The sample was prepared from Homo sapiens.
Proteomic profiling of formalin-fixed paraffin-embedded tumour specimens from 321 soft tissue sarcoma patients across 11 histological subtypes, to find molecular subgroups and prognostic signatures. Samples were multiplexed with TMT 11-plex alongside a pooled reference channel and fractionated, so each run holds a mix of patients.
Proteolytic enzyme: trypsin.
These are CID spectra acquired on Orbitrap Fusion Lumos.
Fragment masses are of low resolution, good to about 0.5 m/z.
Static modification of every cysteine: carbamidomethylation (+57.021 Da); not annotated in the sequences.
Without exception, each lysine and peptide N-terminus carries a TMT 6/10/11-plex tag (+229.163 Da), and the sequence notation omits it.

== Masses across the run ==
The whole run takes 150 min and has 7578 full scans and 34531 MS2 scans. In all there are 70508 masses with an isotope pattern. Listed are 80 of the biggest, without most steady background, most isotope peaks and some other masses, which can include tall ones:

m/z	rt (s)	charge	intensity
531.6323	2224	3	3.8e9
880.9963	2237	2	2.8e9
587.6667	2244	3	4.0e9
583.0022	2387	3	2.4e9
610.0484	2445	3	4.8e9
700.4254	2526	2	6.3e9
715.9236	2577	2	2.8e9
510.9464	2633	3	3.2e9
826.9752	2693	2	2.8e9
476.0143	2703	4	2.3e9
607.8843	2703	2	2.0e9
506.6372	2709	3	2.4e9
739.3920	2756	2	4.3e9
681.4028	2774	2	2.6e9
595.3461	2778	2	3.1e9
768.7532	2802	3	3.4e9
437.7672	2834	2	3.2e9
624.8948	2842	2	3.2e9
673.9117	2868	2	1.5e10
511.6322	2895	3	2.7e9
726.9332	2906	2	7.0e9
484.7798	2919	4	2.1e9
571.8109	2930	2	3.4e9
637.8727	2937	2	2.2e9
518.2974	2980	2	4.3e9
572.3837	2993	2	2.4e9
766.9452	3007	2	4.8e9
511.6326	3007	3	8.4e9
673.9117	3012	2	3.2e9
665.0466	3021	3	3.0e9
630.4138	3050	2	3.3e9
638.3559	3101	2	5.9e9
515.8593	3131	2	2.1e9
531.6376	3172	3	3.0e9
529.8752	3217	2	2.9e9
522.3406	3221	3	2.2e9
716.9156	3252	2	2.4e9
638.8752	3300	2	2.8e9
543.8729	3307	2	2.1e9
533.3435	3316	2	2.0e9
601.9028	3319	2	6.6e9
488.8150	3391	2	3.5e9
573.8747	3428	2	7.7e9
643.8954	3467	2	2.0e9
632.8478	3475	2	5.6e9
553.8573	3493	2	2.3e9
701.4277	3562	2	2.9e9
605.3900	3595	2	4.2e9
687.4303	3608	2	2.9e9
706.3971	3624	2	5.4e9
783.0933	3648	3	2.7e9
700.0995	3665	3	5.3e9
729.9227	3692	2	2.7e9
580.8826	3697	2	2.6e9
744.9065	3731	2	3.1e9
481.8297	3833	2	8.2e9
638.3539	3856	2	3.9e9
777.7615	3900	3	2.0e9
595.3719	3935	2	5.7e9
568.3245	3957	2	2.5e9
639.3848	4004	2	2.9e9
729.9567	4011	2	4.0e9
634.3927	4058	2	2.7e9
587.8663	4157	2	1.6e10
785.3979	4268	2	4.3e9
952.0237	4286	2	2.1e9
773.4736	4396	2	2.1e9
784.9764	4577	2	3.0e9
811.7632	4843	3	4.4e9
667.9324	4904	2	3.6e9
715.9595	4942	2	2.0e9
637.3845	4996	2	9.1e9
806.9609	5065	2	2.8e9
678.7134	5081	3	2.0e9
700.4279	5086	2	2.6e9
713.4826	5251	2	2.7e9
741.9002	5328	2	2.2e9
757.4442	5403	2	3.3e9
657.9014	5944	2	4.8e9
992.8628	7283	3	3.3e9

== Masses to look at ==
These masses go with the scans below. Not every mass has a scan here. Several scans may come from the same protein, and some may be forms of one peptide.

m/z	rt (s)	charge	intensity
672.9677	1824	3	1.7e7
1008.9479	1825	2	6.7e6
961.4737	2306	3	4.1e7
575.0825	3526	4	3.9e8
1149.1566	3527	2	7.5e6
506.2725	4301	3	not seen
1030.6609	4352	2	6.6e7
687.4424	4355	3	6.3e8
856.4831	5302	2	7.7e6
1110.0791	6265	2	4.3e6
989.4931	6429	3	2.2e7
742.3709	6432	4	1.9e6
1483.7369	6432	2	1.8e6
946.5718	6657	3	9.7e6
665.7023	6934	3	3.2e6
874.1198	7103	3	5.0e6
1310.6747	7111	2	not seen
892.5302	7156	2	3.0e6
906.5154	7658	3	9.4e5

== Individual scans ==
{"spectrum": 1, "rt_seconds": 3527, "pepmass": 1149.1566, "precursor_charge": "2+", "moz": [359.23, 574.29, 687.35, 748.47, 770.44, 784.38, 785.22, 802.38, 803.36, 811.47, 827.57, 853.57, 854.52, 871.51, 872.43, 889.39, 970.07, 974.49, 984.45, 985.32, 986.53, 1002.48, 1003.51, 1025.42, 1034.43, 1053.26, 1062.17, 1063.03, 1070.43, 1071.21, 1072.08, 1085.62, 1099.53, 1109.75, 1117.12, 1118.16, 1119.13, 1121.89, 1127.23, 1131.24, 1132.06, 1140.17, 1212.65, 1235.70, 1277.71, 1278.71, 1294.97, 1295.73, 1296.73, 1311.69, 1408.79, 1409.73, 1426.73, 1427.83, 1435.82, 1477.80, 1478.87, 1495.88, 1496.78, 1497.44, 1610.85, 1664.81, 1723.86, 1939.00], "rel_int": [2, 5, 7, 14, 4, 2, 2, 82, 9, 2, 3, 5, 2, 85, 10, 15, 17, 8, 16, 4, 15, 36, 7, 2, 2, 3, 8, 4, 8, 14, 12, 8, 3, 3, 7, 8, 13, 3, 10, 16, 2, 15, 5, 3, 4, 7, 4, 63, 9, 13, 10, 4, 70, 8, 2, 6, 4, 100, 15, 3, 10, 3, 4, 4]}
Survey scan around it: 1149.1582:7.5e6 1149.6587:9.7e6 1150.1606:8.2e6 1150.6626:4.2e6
Candidates, best first:
1. ETNLDSLPLVDTHSKR[Methyl], likely, 75%
From: Vimentin (VIM, P08670), if the peptide is right
Matched peaks: {"y4": 770.44, "y5 +T": 871.51, "y6 +D": 986.53, "y7 +V": 1085.62, "y9 +PL": 1295.73, "y10 +L": 1408.79, "y11 +S": 1495.88, "y11(2+)": 748.47, "y12 +D": 1610.85, "y15 +TNL": 1939.00, "y15(2+)": 970.07, "b1 +E": 359.23, "b3 +TN": 574.29, "b4 +L": 687.35, "b5 +D": 802.38, "b6 +S": 889.39, "b7 +L": 1002.48, "b8 +P": 1099.53, "b9 +L": 1212.65, "b10 +V": 1311.69, "b11 +D": 1426.73, "b13 +TH": 1664.81, "y9-H2O": 1277.71, "y9-NH3": 1278.71, "y11-H2O": 1477.80, "b5-H2O": 784.38, "b7-H2O": 984.45, "a7": 974.49, "precursor-H2O(2+)": 1140.17, "b5 M+1": 803.36, "b7 M+1": 1003.51, "y9 M+1": 1296.73, "b11 M+1": 1427.83, "y11 M+1": 1496.78}

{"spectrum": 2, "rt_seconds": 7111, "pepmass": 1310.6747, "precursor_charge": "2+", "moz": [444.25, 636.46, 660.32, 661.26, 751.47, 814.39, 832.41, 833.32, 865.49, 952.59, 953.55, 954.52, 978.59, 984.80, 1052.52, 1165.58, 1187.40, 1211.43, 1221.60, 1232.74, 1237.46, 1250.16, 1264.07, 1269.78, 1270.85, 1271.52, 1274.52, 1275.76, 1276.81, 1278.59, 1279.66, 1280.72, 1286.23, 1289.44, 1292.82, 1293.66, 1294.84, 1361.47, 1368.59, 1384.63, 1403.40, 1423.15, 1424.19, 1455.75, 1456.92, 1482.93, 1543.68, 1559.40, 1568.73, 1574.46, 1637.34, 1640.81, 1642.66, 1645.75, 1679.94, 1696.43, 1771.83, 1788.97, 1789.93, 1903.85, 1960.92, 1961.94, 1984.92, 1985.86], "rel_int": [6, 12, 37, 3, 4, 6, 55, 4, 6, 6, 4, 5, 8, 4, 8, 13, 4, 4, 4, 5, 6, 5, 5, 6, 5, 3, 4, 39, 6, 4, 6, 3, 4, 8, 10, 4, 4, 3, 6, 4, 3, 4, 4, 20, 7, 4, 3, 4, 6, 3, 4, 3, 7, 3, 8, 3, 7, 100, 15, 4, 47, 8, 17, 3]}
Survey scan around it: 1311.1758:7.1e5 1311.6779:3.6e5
Candidates, best first:
1. VDTDGN[Deamidated]GYISFNELNDLFK, confident, 98%
From: Plastin-2 (LCP1, P13796)
Matched peaks: {"y3 +LFK": 636.46, "y4 +D": 751.47, "y5 +N": 865.49, "y6 +L": 978.59, "y8 +NE": 1221.60, "y9 +F": 1368.59, "y10 +S": 1455.75, "y11 +I": 1568.73, "y13 +GY": 1788.97, "y14 +N[Deamidated]": 1903.85, "y14(2+)": 952.59, "y15 +G": 1960.92, "b2 +VD": 444.25, "b4 +TD": 660.32, "b6 +GN[Deamidated]": 832.41, "b8 +GY": 1052.52, "b9 +I": 1165.58, "b13": 1642.66, "b16 +LND": 1984.92, "y13-NH3": 1771.83, "b6-H2O": 814.39, "b4 M+1": 661.26, "b6 M+1": 833.32, "y10 M+1": 1456.92, "y13 M+1": 1789.93, "y15 M+1": 1961.94, "b16 M+1": 1985.86}

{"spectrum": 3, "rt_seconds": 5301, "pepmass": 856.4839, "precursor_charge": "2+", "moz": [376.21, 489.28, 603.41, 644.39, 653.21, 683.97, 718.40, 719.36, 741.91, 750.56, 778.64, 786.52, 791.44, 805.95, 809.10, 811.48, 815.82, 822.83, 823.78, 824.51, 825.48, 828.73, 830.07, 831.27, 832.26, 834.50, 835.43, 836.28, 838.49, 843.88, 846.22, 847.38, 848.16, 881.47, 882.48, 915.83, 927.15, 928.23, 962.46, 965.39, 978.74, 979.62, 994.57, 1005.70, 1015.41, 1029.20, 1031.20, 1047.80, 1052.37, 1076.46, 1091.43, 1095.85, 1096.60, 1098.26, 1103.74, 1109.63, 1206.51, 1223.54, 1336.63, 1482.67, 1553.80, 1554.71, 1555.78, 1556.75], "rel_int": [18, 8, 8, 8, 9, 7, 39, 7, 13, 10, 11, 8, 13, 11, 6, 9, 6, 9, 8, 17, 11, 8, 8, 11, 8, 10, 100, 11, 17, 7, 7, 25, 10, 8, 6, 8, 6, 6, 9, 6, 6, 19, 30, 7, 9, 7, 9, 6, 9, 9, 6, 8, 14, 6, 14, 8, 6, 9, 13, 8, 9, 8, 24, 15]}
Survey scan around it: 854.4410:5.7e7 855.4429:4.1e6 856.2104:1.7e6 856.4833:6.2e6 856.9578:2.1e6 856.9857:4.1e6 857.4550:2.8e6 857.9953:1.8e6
Candidates, best first:
1. GTGGTDLMNFLK, confident, 99%
From: Indoleamine 2,3-dioxygenase 1 (IDO1, P14902)
Matched peaks: {"y1 +K": 376.21, "y2 +L": 489.28, "y4 +NF": 750.56, "y5 +M": 881.47, "y6 +L": 994.57, "y7 +D": 1109.63, "b5": 603.41, "b6 +D": 718.40, "b7 +L": 831.27, "b8 +M": 962.46, "b9 +N": 1076.46, "b10 +F": 1223.54, "b11 +L": 1336.63, "y7-H2O": 1091.43, "b10-NH3": 1206.51, "precursor-H2O(2+)": 847.38, "b6 M+1": 719.36, "y5 M+1": 882.48}

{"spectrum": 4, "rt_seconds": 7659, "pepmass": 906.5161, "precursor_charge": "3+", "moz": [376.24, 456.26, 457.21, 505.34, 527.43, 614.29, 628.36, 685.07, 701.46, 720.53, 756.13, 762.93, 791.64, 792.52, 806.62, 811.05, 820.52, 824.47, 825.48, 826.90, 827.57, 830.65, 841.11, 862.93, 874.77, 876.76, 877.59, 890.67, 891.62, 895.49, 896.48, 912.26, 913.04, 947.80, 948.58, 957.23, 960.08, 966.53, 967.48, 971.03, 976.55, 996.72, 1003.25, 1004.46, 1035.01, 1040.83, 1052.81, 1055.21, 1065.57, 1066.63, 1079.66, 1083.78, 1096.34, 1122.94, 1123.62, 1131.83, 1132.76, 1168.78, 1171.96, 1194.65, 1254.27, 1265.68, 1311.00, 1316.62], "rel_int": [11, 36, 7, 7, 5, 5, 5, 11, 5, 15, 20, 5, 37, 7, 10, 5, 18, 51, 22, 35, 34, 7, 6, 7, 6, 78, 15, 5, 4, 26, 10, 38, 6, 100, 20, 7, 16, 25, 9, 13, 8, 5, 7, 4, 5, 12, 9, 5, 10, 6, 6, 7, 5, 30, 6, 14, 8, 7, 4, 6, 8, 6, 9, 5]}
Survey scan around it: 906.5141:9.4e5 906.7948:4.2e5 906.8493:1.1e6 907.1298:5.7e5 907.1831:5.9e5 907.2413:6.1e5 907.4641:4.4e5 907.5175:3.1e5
Candidates, best first:
1. AEDLEQLGGLLAAAAVAAPLSAPPSR, probable, 90%
From: Protein phosphatase 1 regulatory subunit 3G (PPP1R3G, B7ZBB8)
Matched peaks: {"y4": 456.26, "y6 +SA": 614.29, "y8 +PL": 824.47, "y9 +A": 895.49, "y10 +A": 966.53, "y11 +V": 1065.57, "b11(2+)": 685.07, "b12(2+) +A": 720.53, "b13(2+) +A": 756.13, "b14(2+) +A": 791.64, "b15(2+) +A": 826.90, "b16(2+) +V": 876.76, "b17(2+) +A": 912.26, "b18(2+) +A": 947.80, "b20(2+) +PL": 1052.81, "b21(2+) +S": 1096.34, "b22(2+) +A": 1131.83, "b22-H2O(2+)": 1122.94, "y4 M+1": 457.21, "y8 M+1": 825.48, "y9 M+1": 896.48, "y10 M+1": 967.48, "y11 M+1": 1066.63}

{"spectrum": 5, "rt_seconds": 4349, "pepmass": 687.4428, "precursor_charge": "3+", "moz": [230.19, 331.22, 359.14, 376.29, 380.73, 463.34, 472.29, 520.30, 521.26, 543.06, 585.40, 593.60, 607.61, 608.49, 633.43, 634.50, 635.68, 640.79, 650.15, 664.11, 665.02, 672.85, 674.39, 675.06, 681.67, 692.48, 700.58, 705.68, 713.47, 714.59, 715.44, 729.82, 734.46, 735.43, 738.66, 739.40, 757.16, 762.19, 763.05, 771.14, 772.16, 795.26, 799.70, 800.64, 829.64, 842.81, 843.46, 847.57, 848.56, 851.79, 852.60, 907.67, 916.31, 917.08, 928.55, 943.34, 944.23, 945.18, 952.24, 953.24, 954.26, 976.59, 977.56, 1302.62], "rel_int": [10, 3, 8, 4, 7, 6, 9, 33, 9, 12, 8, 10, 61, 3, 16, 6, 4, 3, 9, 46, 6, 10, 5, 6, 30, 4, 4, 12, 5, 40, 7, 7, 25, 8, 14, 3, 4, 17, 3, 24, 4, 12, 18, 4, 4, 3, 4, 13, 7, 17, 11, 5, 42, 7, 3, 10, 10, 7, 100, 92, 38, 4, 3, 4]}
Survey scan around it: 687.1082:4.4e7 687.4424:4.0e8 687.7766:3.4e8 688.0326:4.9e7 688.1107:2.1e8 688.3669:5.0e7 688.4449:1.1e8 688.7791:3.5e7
Candidates, best first:
1. ELIQKE[Methyl]LTIGSK, probable, 90%
From: Protein S100-A6 (S100A6, P06703)
Matched peaks: {"y1 +K": 376.29, "y2 +S": 463.34, "y3 +G": 520.30, "y4 +I": 633.43, "y5 +T": 734.46, "y6 +L": 847.57, "y8(2+) +KE[Methyl]": 674.39, "y9(2+) +Q": 738.66, "y10(2+) +I": 795.26, "y11(2+) +L": 851.79, "b1 +E": 359.14, "b2 +L": 472.29, "b3 +I": 585.40, "b4 +Q": 713.47, "b6(2+) +KE[Methyl]": 607.61, "b7(2+) +L": 664.11, "b8(2+) +T": 714.59, "b9(2+) +I": 771.14, "b10(2+) +G": 799.70, "y6-H2O": 829.64, "b8-H2O(2+)": 705.68, "b9-H2O(2+)": 762.19, "a1": 331.22, "precursor-H2O(3+)": 681.67, "y3 M+1": 521.26, "y4 M+1": 634.50, "y5 M+1": 735.43, "y6 M+1": 848.56}

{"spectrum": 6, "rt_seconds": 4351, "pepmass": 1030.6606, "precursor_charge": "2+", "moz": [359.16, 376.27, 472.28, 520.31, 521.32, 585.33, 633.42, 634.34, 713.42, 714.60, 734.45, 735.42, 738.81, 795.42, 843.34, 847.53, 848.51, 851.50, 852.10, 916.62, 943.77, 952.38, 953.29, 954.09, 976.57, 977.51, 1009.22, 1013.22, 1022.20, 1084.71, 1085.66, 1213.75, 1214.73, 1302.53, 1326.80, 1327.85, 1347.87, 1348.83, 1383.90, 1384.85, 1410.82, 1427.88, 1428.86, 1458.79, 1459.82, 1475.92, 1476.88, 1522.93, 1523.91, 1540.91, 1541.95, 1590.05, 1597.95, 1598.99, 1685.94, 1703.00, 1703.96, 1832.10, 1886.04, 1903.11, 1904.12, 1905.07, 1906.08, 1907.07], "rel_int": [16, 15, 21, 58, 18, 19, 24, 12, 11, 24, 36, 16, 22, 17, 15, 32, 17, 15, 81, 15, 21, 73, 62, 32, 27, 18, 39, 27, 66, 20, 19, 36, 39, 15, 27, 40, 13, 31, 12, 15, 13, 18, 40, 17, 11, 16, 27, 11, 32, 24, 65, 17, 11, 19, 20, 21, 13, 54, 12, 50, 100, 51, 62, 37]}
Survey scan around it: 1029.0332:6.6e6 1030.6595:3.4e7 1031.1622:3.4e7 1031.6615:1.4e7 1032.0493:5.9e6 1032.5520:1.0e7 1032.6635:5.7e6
Same neutral mass as scan 5, at another charge and at about the same time. The peaks in common include scan 5's b4, b8(2+), y1, y3, y4, y5, y6 and y11(2+).
Candidates, best first:
1. ELIQKE[Methyl]LTIGSK, probable, 85%
From: Protein S100-A6 (S100A6, P06703)
Matched peaks: {"y1 +K": 376.27, "y3 +GS": 520.31, "y4 +I": 633.42, "y5 +T": 734.45, "y6 +L": 847.53, "y8 +KE[Methyl]": 1347.87, "y9 +Q": 1475.92, "y11(2+) +LI": 851.50, "b1 +E": 359.16, "b2 +L": 472.28, "b3 +I": 585.33, "b4 +Q": 713.42, "b6 +KE[Methyl]": 1213.75, "b7 +L": 1326.80, "b8 +T": 1427.88, "b8(2+)": 714.60, "b9 +I": 1540.91, "b10 +G": 1597.95, "y9-NH3": 1458.79, "b8-NH3": 1410.82, "b9-H2O": 1522.93, "b9-NH3": 1523.91, "y3 M+1": 521.32, "y4 M+1": 634.34, "y5 M+1": 735.42, "y6 M+1": 848.51, "y9-NH3 M+1": 1459.82}

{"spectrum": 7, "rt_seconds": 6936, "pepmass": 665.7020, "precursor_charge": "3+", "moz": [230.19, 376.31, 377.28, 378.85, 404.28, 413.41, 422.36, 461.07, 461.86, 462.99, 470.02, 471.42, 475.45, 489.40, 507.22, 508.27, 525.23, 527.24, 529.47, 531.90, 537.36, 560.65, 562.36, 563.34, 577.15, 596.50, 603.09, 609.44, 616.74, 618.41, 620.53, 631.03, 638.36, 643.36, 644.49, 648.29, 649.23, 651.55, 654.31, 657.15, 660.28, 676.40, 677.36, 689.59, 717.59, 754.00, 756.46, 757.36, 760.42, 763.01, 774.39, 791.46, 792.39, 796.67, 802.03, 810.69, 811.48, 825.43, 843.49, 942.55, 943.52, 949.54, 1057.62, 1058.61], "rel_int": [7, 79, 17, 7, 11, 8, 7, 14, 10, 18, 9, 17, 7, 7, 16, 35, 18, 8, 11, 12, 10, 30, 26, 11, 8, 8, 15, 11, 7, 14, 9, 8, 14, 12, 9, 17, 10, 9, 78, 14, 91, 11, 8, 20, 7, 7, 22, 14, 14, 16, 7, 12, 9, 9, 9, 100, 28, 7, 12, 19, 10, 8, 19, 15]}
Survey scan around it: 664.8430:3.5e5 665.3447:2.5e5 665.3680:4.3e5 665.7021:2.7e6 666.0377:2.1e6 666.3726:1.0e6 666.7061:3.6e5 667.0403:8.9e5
Candidates, best first:
1. LNWLSVDFN[Deamidated]NWK, likely, 75%
2. LNWLSVDFNN[Deamidated]WK, unlikely, 25%
Too few site-determining ions to place the modification firmly.
From: Prostaglandin E synthase 3 (PTGES3, Q15185)
Matched peaks (top candidate): {"y1 +K": 376.31, "y2 +W": 562.36, "y3 +N": 676.40, "y4 +N[Deamidated]": 791.46, "y6(2+) +DF": 527.24, "y7(2+) +V": 577.15, "y8(2+) +S": 620.53, "b3 +LNW": 643.36, "b4 +L": 756.46, "b4(2+)": 378.85, "b5 +S": 843.49, "b5(2+)": 422.36, "b6 +V": 942.55, "b7 +D": 1057.62, "b7(2+)": 529.47, "b8(2+) +F": 603.09, "b10(2+) +N[Deamidated]N": 717.59, "b11(2+) +W": 810.69, "y4-NH3": 774.39, "b5-H2O": 825.43, "b6-H2O(2+)": 462.99, "b9-H2O(2+)": 651.55, "y1 M+1": 377.28, "y2 M+1": 563.34, "b4 M+1": 757.36, "b6 M+1": 943.52, "b7 M+1": 1058.61}

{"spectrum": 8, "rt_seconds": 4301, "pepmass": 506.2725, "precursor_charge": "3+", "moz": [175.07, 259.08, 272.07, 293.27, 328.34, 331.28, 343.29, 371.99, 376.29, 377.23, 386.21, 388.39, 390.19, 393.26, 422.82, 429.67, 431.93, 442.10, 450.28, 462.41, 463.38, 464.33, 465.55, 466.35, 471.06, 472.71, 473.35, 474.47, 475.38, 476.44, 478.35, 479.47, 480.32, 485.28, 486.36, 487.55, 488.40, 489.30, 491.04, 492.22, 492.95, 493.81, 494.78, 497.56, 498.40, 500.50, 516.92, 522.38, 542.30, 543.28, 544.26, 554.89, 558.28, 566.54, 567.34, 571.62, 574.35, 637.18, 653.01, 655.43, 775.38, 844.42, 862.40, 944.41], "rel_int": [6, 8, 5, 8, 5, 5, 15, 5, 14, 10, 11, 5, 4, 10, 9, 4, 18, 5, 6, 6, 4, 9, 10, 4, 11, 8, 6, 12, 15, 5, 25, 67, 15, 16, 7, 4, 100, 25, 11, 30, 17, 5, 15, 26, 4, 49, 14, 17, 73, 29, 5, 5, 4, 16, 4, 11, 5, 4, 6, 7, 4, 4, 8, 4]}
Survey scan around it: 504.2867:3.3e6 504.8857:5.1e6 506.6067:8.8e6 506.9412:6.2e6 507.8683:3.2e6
Candidates, best first:
1. NWMNSLGVNPR, confident, 99%
From: Plastin-2 (LCP1, P13796)
Matched peaks: {"y1 +R": 175.07, "y3 +NP": 386.21, "y4 +V": 485.28, "y5 +G": 542.30, "y6 +L": 655.43, "y6(2+)": 328.34, "y7(2+) +S": 371.99, "b4": 775.38, "b5 +S": 862.40, "b5(2+)": 431.93, "b6(2+) +L": 488.40, "b7(2+) +G": 516.92, "b8(2+) +V": 566.54, "b5-H2O": 844.42, "b5-H2O(2+)": 422.82, "b6-H2O(2+)": 479.47, "precursor-H2O(3+)": 500.50, "y4 M+1": 486.36, "y5 M+1": 543.28}

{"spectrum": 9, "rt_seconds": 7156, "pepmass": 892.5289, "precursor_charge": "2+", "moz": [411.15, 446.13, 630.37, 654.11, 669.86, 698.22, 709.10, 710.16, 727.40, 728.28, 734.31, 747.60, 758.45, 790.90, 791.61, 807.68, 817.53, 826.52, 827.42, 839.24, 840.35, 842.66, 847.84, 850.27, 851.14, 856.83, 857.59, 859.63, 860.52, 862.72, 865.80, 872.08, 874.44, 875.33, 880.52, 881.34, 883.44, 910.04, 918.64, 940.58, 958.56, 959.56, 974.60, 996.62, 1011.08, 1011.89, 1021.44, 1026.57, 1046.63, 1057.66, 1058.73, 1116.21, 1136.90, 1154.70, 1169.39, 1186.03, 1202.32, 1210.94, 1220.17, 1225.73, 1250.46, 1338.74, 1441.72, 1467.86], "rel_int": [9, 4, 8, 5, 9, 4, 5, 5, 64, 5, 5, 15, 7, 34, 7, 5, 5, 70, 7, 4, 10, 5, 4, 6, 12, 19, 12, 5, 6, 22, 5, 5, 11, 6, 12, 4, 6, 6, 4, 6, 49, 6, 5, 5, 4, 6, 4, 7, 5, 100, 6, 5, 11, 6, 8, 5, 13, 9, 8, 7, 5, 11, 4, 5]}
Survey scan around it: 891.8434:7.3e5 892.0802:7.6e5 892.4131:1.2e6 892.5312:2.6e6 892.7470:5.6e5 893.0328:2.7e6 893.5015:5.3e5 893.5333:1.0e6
Candidates, best first:
1. ISSIQSIVPALEIAN, confident, 99%
From: 60 kDa heat shock protein, mitochondrial (HSPD1, P10809)
Matched peaks: {"y4": 446.13, "y7 +PAL": 727.40, "y8 +V": 826.52, "y10 +SI": 1026.57, "y14": 1441.72, "b5": 758.45, "b7 +SI": 958.56, "b8 +V": 1057.66, "b10 +PA": 1225.73, "b11 +L": 1338.74, "b12 +E": 1467.86, "b7-H2O": 940.58, "a6": 817.53, "y6 or b4": 630.37, "y7 M+1": 728.28, "b7 M+1": 959.56, "b8 M+1": 1058.73}

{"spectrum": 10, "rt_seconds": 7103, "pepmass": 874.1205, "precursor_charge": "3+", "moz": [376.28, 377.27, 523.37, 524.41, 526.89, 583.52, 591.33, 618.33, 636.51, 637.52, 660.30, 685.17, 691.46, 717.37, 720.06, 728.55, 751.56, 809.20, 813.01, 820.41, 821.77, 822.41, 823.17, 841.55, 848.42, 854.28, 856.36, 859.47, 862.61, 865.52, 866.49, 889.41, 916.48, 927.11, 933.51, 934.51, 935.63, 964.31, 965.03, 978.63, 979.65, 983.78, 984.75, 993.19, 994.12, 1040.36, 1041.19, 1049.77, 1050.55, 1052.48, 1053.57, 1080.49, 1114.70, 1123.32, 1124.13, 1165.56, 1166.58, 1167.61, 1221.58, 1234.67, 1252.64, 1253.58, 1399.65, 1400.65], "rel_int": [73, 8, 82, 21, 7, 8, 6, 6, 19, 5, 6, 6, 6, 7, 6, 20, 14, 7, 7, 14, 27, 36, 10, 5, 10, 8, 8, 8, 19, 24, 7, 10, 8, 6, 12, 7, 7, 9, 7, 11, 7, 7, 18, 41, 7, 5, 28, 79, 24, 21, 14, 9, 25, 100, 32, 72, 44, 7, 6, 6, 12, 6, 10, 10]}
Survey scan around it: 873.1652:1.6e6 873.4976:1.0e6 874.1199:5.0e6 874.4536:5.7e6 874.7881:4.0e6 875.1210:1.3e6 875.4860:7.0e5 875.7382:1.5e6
The same neutral mass as scan 2, at another charge and at about the same time. Recurring here: that scan's b4, b8, b9, y3, y4, y5, y6 and y8.
Candidates, best first:
1. VDTDGN[Deamidated]GYISFNELNDLFK, probable, 95%
From: Plastin-2 (LCP1, P13796)
Matched peaks: {"y1 +K": 376.28, "y2 +F": 523.37, "y3 +L": 636.51, "y4 +D": 751.56, "y5 +N": 865.52, "y6 +L": 978.63, "y8 +NE": 1221.58, "y9(2+) +F": 685.17, "y10(2+) +S": 728.55, "b4": 660.30, "b5 +G": 717.37, "b7 +N[Deamidated]G": 889.41, "b8 +Y": 1052.48, "b9 +I": 1165.56, "b9(2+)": 583.52, "b10 +S": 1252.64, "b11 +F": 1399.65, "b13(2+) +NE": 821.77, "b16(2+) +LND": 993.19, "b17(2+) +L": 1049.77, "b18(2+) +F": 1123.32, "y5-NH3": 848.42, "b10-H2O": 1234.67, "b11-H2O(2+)": 691.46, "b13-H2O(2+)": 813.01, "y1 M+1": 377.27, "y2 M+1": 524.41, "y3 M+1": 637.52, "y6 M+1": 979.65, "b8 M+1": 1053.57, "b9 M+1": 1166.58, "b10 M+1": 1253.58, "b11 M+1": 1400.65}

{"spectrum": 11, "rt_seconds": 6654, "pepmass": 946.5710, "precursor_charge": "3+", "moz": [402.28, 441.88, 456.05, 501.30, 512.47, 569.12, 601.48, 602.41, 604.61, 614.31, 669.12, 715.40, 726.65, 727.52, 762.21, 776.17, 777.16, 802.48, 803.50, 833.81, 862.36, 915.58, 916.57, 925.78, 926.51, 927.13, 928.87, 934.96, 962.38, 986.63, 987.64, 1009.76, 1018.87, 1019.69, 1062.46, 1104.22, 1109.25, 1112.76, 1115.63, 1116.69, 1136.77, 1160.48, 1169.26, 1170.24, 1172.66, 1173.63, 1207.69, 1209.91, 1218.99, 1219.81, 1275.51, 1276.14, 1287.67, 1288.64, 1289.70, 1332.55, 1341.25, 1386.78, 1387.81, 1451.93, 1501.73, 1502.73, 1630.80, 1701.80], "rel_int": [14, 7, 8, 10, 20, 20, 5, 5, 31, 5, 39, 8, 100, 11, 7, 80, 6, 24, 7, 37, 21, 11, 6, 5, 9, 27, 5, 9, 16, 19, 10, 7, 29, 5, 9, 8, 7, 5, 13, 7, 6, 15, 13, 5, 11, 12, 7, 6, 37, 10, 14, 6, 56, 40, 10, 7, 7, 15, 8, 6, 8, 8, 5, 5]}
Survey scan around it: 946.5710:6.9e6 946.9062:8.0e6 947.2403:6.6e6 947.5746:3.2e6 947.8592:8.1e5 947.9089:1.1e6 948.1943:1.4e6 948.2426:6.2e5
Candidates, best first: no reliable match

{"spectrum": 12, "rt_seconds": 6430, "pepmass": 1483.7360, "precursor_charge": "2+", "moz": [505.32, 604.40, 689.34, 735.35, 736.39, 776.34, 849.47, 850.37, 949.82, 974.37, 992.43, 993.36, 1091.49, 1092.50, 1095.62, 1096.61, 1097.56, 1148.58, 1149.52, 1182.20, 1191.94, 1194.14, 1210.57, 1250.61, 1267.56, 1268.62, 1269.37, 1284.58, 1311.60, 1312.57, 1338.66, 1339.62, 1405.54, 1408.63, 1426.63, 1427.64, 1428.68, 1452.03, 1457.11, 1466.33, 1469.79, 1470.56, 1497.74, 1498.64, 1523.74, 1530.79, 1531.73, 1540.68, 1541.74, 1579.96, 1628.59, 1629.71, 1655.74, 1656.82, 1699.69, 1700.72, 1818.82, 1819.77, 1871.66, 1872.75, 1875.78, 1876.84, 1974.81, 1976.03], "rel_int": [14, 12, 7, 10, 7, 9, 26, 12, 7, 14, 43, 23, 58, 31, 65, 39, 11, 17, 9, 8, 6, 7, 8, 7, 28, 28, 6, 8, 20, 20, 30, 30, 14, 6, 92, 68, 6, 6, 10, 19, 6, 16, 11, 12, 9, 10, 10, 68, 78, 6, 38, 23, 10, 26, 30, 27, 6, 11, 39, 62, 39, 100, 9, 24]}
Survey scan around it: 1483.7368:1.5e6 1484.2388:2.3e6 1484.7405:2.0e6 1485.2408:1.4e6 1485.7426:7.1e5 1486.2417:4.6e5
Candidates, best first:
1. IMQSSSEVGYDAMAGDFVNMVEK, confident, 99%
From: 60 kDa heat shock protein, mitochondrial (HSPD1, P10809)
Matched peaks: {"y2 +EK": 505.32, "y3 +V": 604.40, "y4 +M": 735.35, "y5 +N": 849.47, "y7 +FV": 1095.62, "y8 +D": 1210.57, "y9 +G": 1267.56, "y10 +A": 1338.66, "y11 +M": 1469.79, "y12 +A": 1540.68, "y13 +D": 1655.74, "y14 +Y": 1818.82, "y15 +G": 1875.78, "y16 +V": 1974.81, "y22(2+)": 1312.57, "b4": 689.34, "b5 +S": 776.34, "b7 +SE": 992.43, "b8 +V": 1091.49, "b9 +G": 1148.58, "b10 +Y": 1311.60, "b11 +D": 1426.63, "b12 +A": 1497.74, "b13 +M": 1628.59, "b14 +A": 1699.69, "b16 +GD": 1871.66, "y9-NH3": 1250.61, "y12-NH3": 1523.74, "b7-H2O": 974.37, "b11-H2O": 1408.63, "y5 M+1": 850.37, "b7 M+1": 993.36, "b8 M+1": 1092.50, "y7 M+1": 1096.61, "b9 M+1": 1149.52, "y9 M+1": 1268.62, "y10 M+1": 1339.62, "b11 M+1": 1427.64, "b12 M+1": 1498.64, "y12 M+1": 1541.74, "b13 M+1": 1629.71, "b14 M+1": 1700.72}

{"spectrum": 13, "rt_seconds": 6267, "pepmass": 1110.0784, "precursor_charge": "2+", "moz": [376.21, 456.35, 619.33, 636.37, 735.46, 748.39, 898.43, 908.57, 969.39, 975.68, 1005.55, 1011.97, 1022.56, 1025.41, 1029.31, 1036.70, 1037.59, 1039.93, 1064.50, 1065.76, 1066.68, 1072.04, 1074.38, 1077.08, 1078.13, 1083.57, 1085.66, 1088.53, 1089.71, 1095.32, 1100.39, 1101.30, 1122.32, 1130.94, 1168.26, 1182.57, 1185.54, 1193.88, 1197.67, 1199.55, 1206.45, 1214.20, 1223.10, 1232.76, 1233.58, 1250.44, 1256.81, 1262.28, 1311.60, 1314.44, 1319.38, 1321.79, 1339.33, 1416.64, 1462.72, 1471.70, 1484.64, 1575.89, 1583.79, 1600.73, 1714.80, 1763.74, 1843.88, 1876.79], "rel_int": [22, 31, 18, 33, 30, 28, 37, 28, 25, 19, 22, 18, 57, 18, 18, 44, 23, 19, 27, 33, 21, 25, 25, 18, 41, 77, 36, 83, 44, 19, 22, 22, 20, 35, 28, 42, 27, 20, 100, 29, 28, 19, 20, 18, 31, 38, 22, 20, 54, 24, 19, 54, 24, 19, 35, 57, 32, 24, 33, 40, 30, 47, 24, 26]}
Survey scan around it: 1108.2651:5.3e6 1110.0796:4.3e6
Candidates, best first:
1. LLYECNPMAYVMEK, confident, 99%
From: Fructose-1,6-bisphosphatase 1 (FBP1, P09467)
Matched peaks: {"y1 +K": 376.21, "y3 +ME": 636.37, "y4 +V": 735.46, "y5 +Y": 898.43, "y6 +A": 969.39, "y8 +PM": 1197.67, "y9 +N": 1311.60, "y10 +C": 1471.70, "y11 +E": 1600.73, "y12 +Y": 1763.74, "y13 +L": 1876.79, "b2 +LL": 456.35, "b4 +YE": 748.39, "b5 +C": 908.57, "b6 +N": 1022.56, "b9 +PMA": 1321.79, "b10 +Y": 1484.64, "b11 +V": 1583.79, "b12 +M": 1714.80, "b13 +E": 1843.88, "y7-NH3": 1083.57, "b6-NH3": 1005.55, "b8-NH3": 1233.58, "b3 or y3-NH3": 619.33}

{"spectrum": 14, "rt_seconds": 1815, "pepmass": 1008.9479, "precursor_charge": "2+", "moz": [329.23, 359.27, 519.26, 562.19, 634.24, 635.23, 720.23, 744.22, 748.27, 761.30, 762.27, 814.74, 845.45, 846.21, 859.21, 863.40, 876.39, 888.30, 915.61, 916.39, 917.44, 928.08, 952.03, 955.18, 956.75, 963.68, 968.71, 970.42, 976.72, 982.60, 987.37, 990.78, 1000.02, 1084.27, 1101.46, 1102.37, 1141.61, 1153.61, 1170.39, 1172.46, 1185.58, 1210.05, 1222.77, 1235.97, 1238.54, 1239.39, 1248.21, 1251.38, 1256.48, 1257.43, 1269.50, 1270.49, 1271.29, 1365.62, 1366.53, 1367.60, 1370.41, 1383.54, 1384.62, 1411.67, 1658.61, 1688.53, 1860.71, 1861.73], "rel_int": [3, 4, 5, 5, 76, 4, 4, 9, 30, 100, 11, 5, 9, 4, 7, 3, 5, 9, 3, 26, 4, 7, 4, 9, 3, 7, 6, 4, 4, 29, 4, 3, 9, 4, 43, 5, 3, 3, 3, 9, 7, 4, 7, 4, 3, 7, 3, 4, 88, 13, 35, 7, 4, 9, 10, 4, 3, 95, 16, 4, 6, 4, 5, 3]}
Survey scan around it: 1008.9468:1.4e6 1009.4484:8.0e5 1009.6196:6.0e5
Candidates, best first:
1. ECDNPAPQN[Deamidated]GGASCPGR, confident, 99%
From: Complement component C8 alpha chain (C8A, P07357)
Matched peaks: {"y3 +PGR": 329.23, "y8": 761.30, "y9 +N[Deamidated]": 876.39, "y11 +PQ": 1101.46, "y12 +A": 1172.46, "y13 +P": 1269.50, "y14 +N": 1383.54, "y16 +CD": 1658.61, "b1 +E": 359.27, "b2 +C": 519.26, "b3 +D": 634.24, "b4 +N": 748.27, "b5 +P": 845.45, "b6 +A": 916.39, "b8 +PQ": 1141.61, "b9 +N[Deamidated]": 1256.48, "b11 +GG": 1370.41, "b14 +ASC": 1688.53, "y8-NH3": 744.22, "y9-NH3": 859.21, "y10-NH3": 987.37, "y14-H2O": 1365.62, "y14-NH3": 1366.53, "b9-H2O": 1238.54, "b9-NH3": 1239.39, "a4": 720.23, "a6": 888.30, "precursor-H2O(2+)": 1000.02, "y8 M+1": 762.27, "b6 M+1": 917.44, "y11 M+1": 1102.37, "b9 M+1": 1257.43, "y13 M+1": 1270.49, "y14-NH3 M+1": 1367.60, "y14 M+1": 1384.62}

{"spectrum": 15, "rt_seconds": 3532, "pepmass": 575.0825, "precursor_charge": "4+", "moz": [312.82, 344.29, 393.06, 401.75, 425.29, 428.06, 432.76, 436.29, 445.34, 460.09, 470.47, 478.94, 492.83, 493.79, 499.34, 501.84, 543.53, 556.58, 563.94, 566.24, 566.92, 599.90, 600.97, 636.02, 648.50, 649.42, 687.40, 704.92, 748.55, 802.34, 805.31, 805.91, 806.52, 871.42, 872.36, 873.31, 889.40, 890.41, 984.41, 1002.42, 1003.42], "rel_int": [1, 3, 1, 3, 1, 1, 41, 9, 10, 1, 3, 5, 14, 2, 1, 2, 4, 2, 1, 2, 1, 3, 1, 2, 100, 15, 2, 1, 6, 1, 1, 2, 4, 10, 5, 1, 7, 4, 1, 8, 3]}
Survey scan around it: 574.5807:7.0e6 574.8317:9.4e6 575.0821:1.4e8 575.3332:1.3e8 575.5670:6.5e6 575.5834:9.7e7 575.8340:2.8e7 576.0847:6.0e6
Candidates, best first:
1. ETNLDSLPLVD[Methyl]THSKR, possible, 60%
2. ETNLDSLPLVDTHSKR[Methyl], unlikely, 30%
Too few site-determining ions to place the modification firmly.
From: Vimentin (VIM, P08670)
Matched peaks (top candidate): {"y7(2+)": 543.53, "y8(2+) +L": 599.90, "y9(2+) +P": 648.50, "y9(3+)": 432.76, "y10(3+) +L": 470.47, "y11(2+) +S": 748.55, "b4": 687.40, "b6 +DS": 889.40, "b6(2+)": 445.34, "b7 +L": 1002.42, "b6-H2O": 871.42, "b6-H2O(2+)": 436.29, "b6 M+1": 890.41, "b7 M+1": 1003.42}

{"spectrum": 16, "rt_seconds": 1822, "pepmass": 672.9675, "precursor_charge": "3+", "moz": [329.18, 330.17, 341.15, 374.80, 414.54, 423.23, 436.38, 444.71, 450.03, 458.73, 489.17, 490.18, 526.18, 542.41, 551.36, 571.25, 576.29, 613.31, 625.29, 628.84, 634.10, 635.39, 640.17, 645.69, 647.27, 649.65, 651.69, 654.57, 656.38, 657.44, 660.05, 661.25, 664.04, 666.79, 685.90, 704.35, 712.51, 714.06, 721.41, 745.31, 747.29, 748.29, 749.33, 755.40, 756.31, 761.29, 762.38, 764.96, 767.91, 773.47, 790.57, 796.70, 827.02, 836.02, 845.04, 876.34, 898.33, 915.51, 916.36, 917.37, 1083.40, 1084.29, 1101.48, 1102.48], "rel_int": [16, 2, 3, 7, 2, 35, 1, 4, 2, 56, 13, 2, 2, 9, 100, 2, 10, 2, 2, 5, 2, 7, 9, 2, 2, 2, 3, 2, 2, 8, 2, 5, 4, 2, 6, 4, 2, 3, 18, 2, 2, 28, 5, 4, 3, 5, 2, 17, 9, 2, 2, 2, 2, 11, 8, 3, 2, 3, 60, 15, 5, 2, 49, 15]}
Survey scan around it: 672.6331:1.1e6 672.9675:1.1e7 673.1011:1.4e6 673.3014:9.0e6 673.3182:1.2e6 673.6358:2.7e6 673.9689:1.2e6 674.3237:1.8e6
Same neutral mass as scan 14, at another charge and at about the same time. Recurring here: scan 14's b3, b4, b6, y3, y8, y9 and y11.
Candidates, best first:
1. ECDNPAPQN[Deamidated]GGASCPGR, confident, 98%
From: Complement component C8 alpha chain (C8A, P07357)
Matched peaks: {"y3 +PGR": 329.18, "y4 +C": 489.17, "y5 +S": 576.29, "y6 +A": 647.27, "y7 +G": 704.35, "y8 +G": 761.29, "y9 +N[Deamidated]": 876.34, "y11 +PQ": 1101.48, "y11(2+)": 551.36, "y13(2+) +PA": 635.39, "b3 +ECD": 634.10, "b4 +N": 748.29, "b5(2+) +P": 423.23, "b6 +A": 916.36, "b6(2+)": 458.73, "b9(2+) +PQN[Deamidated]": 628.84, "b10(2+) +G": 657.44, "b11(2+) +G": 685.90, "b12(2+) +A": 721.41, "b13(2+) +S": 764.96, "b14(2+) +C": 845.04, "y11-H2O": 1083.40, "y11-H2O(2+)": 542.41, "b14-H2O(2+)": 836.02, "y4 M+1": 490.18, "b4 M+1": 749.33, "y8 M+1": 762.38, "b6 M+1": 917.37, "y11-H2O M+1": 1084.29, "y11 M+1": 1102.48}

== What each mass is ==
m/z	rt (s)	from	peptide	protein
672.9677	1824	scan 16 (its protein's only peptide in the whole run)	ECDNPAPQN[Deamidated]GGASCPGR	C8A (rests on one peptide)
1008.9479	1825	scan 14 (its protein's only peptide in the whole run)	ECDNPAPQN[Deamidated]GGASCPGR	C8A (rests on one peptide)
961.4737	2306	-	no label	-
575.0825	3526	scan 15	ETNLDSLPLVD[Methyl]THSKR (site uncertain)	VIM
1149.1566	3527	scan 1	ETNLDSLPLVDTHSKR[Methyl] (uncertain)	VIM, if the peptide is right
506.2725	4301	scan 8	NWMNSLGVNPR	LCP1
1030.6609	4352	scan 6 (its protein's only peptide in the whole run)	ELIQKE[Methyl]LTIGSK	S100A6 (rests on one peptide)
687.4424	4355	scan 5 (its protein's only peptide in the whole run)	ELIQKE[Methyl]LTIGSK	S100A6 (rests on one peptide)
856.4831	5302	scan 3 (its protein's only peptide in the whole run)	GTGGTDLMNFLK	IDO1 (rests on one peptide)
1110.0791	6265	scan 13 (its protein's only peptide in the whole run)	LLYECNPMAYVMEK	FBP1 (rests on one peptide)
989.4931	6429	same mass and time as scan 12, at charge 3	IMQSSSEVGYDAMAGDFVNMVEK	HSPD1
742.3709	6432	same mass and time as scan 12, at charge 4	IMQSSSEVGYDAMAGDFVNMVEK	HSPD1
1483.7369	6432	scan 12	IMQSSSEVGYDAMAGDFVNMVEK	HSPD1
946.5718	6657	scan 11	no label	-
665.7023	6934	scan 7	LNWLSVDFN[Deamidated]NWK (site uncertain)	PTGES3
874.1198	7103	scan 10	VDTDGN[Deamidated]GYISFNELNDLFK	LCP1
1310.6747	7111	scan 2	VDTDGN[Deamidated]GYISFNELNDLFK	LCP1
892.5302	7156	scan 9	ISSIQSIVPALEIAN	HSPD1
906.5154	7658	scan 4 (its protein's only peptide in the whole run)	AEDLEQLGGLLAAAAVAAPLSAPPSR	PPP1R3G (rests on one peptide)

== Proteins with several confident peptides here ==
- Scans 2, 8 and 10: 2 peptides of Plastin-2 (LCP1, P13796). These scans cover residues 21-39 and 402-412 of its 627 residues.
- Scans 9 and 12: 2 peptides of 60 kDa heat shock protein, mitochondrial (HSPD1, P10809). These scans cover residues 251-265 and 494-516 of its 573 residues.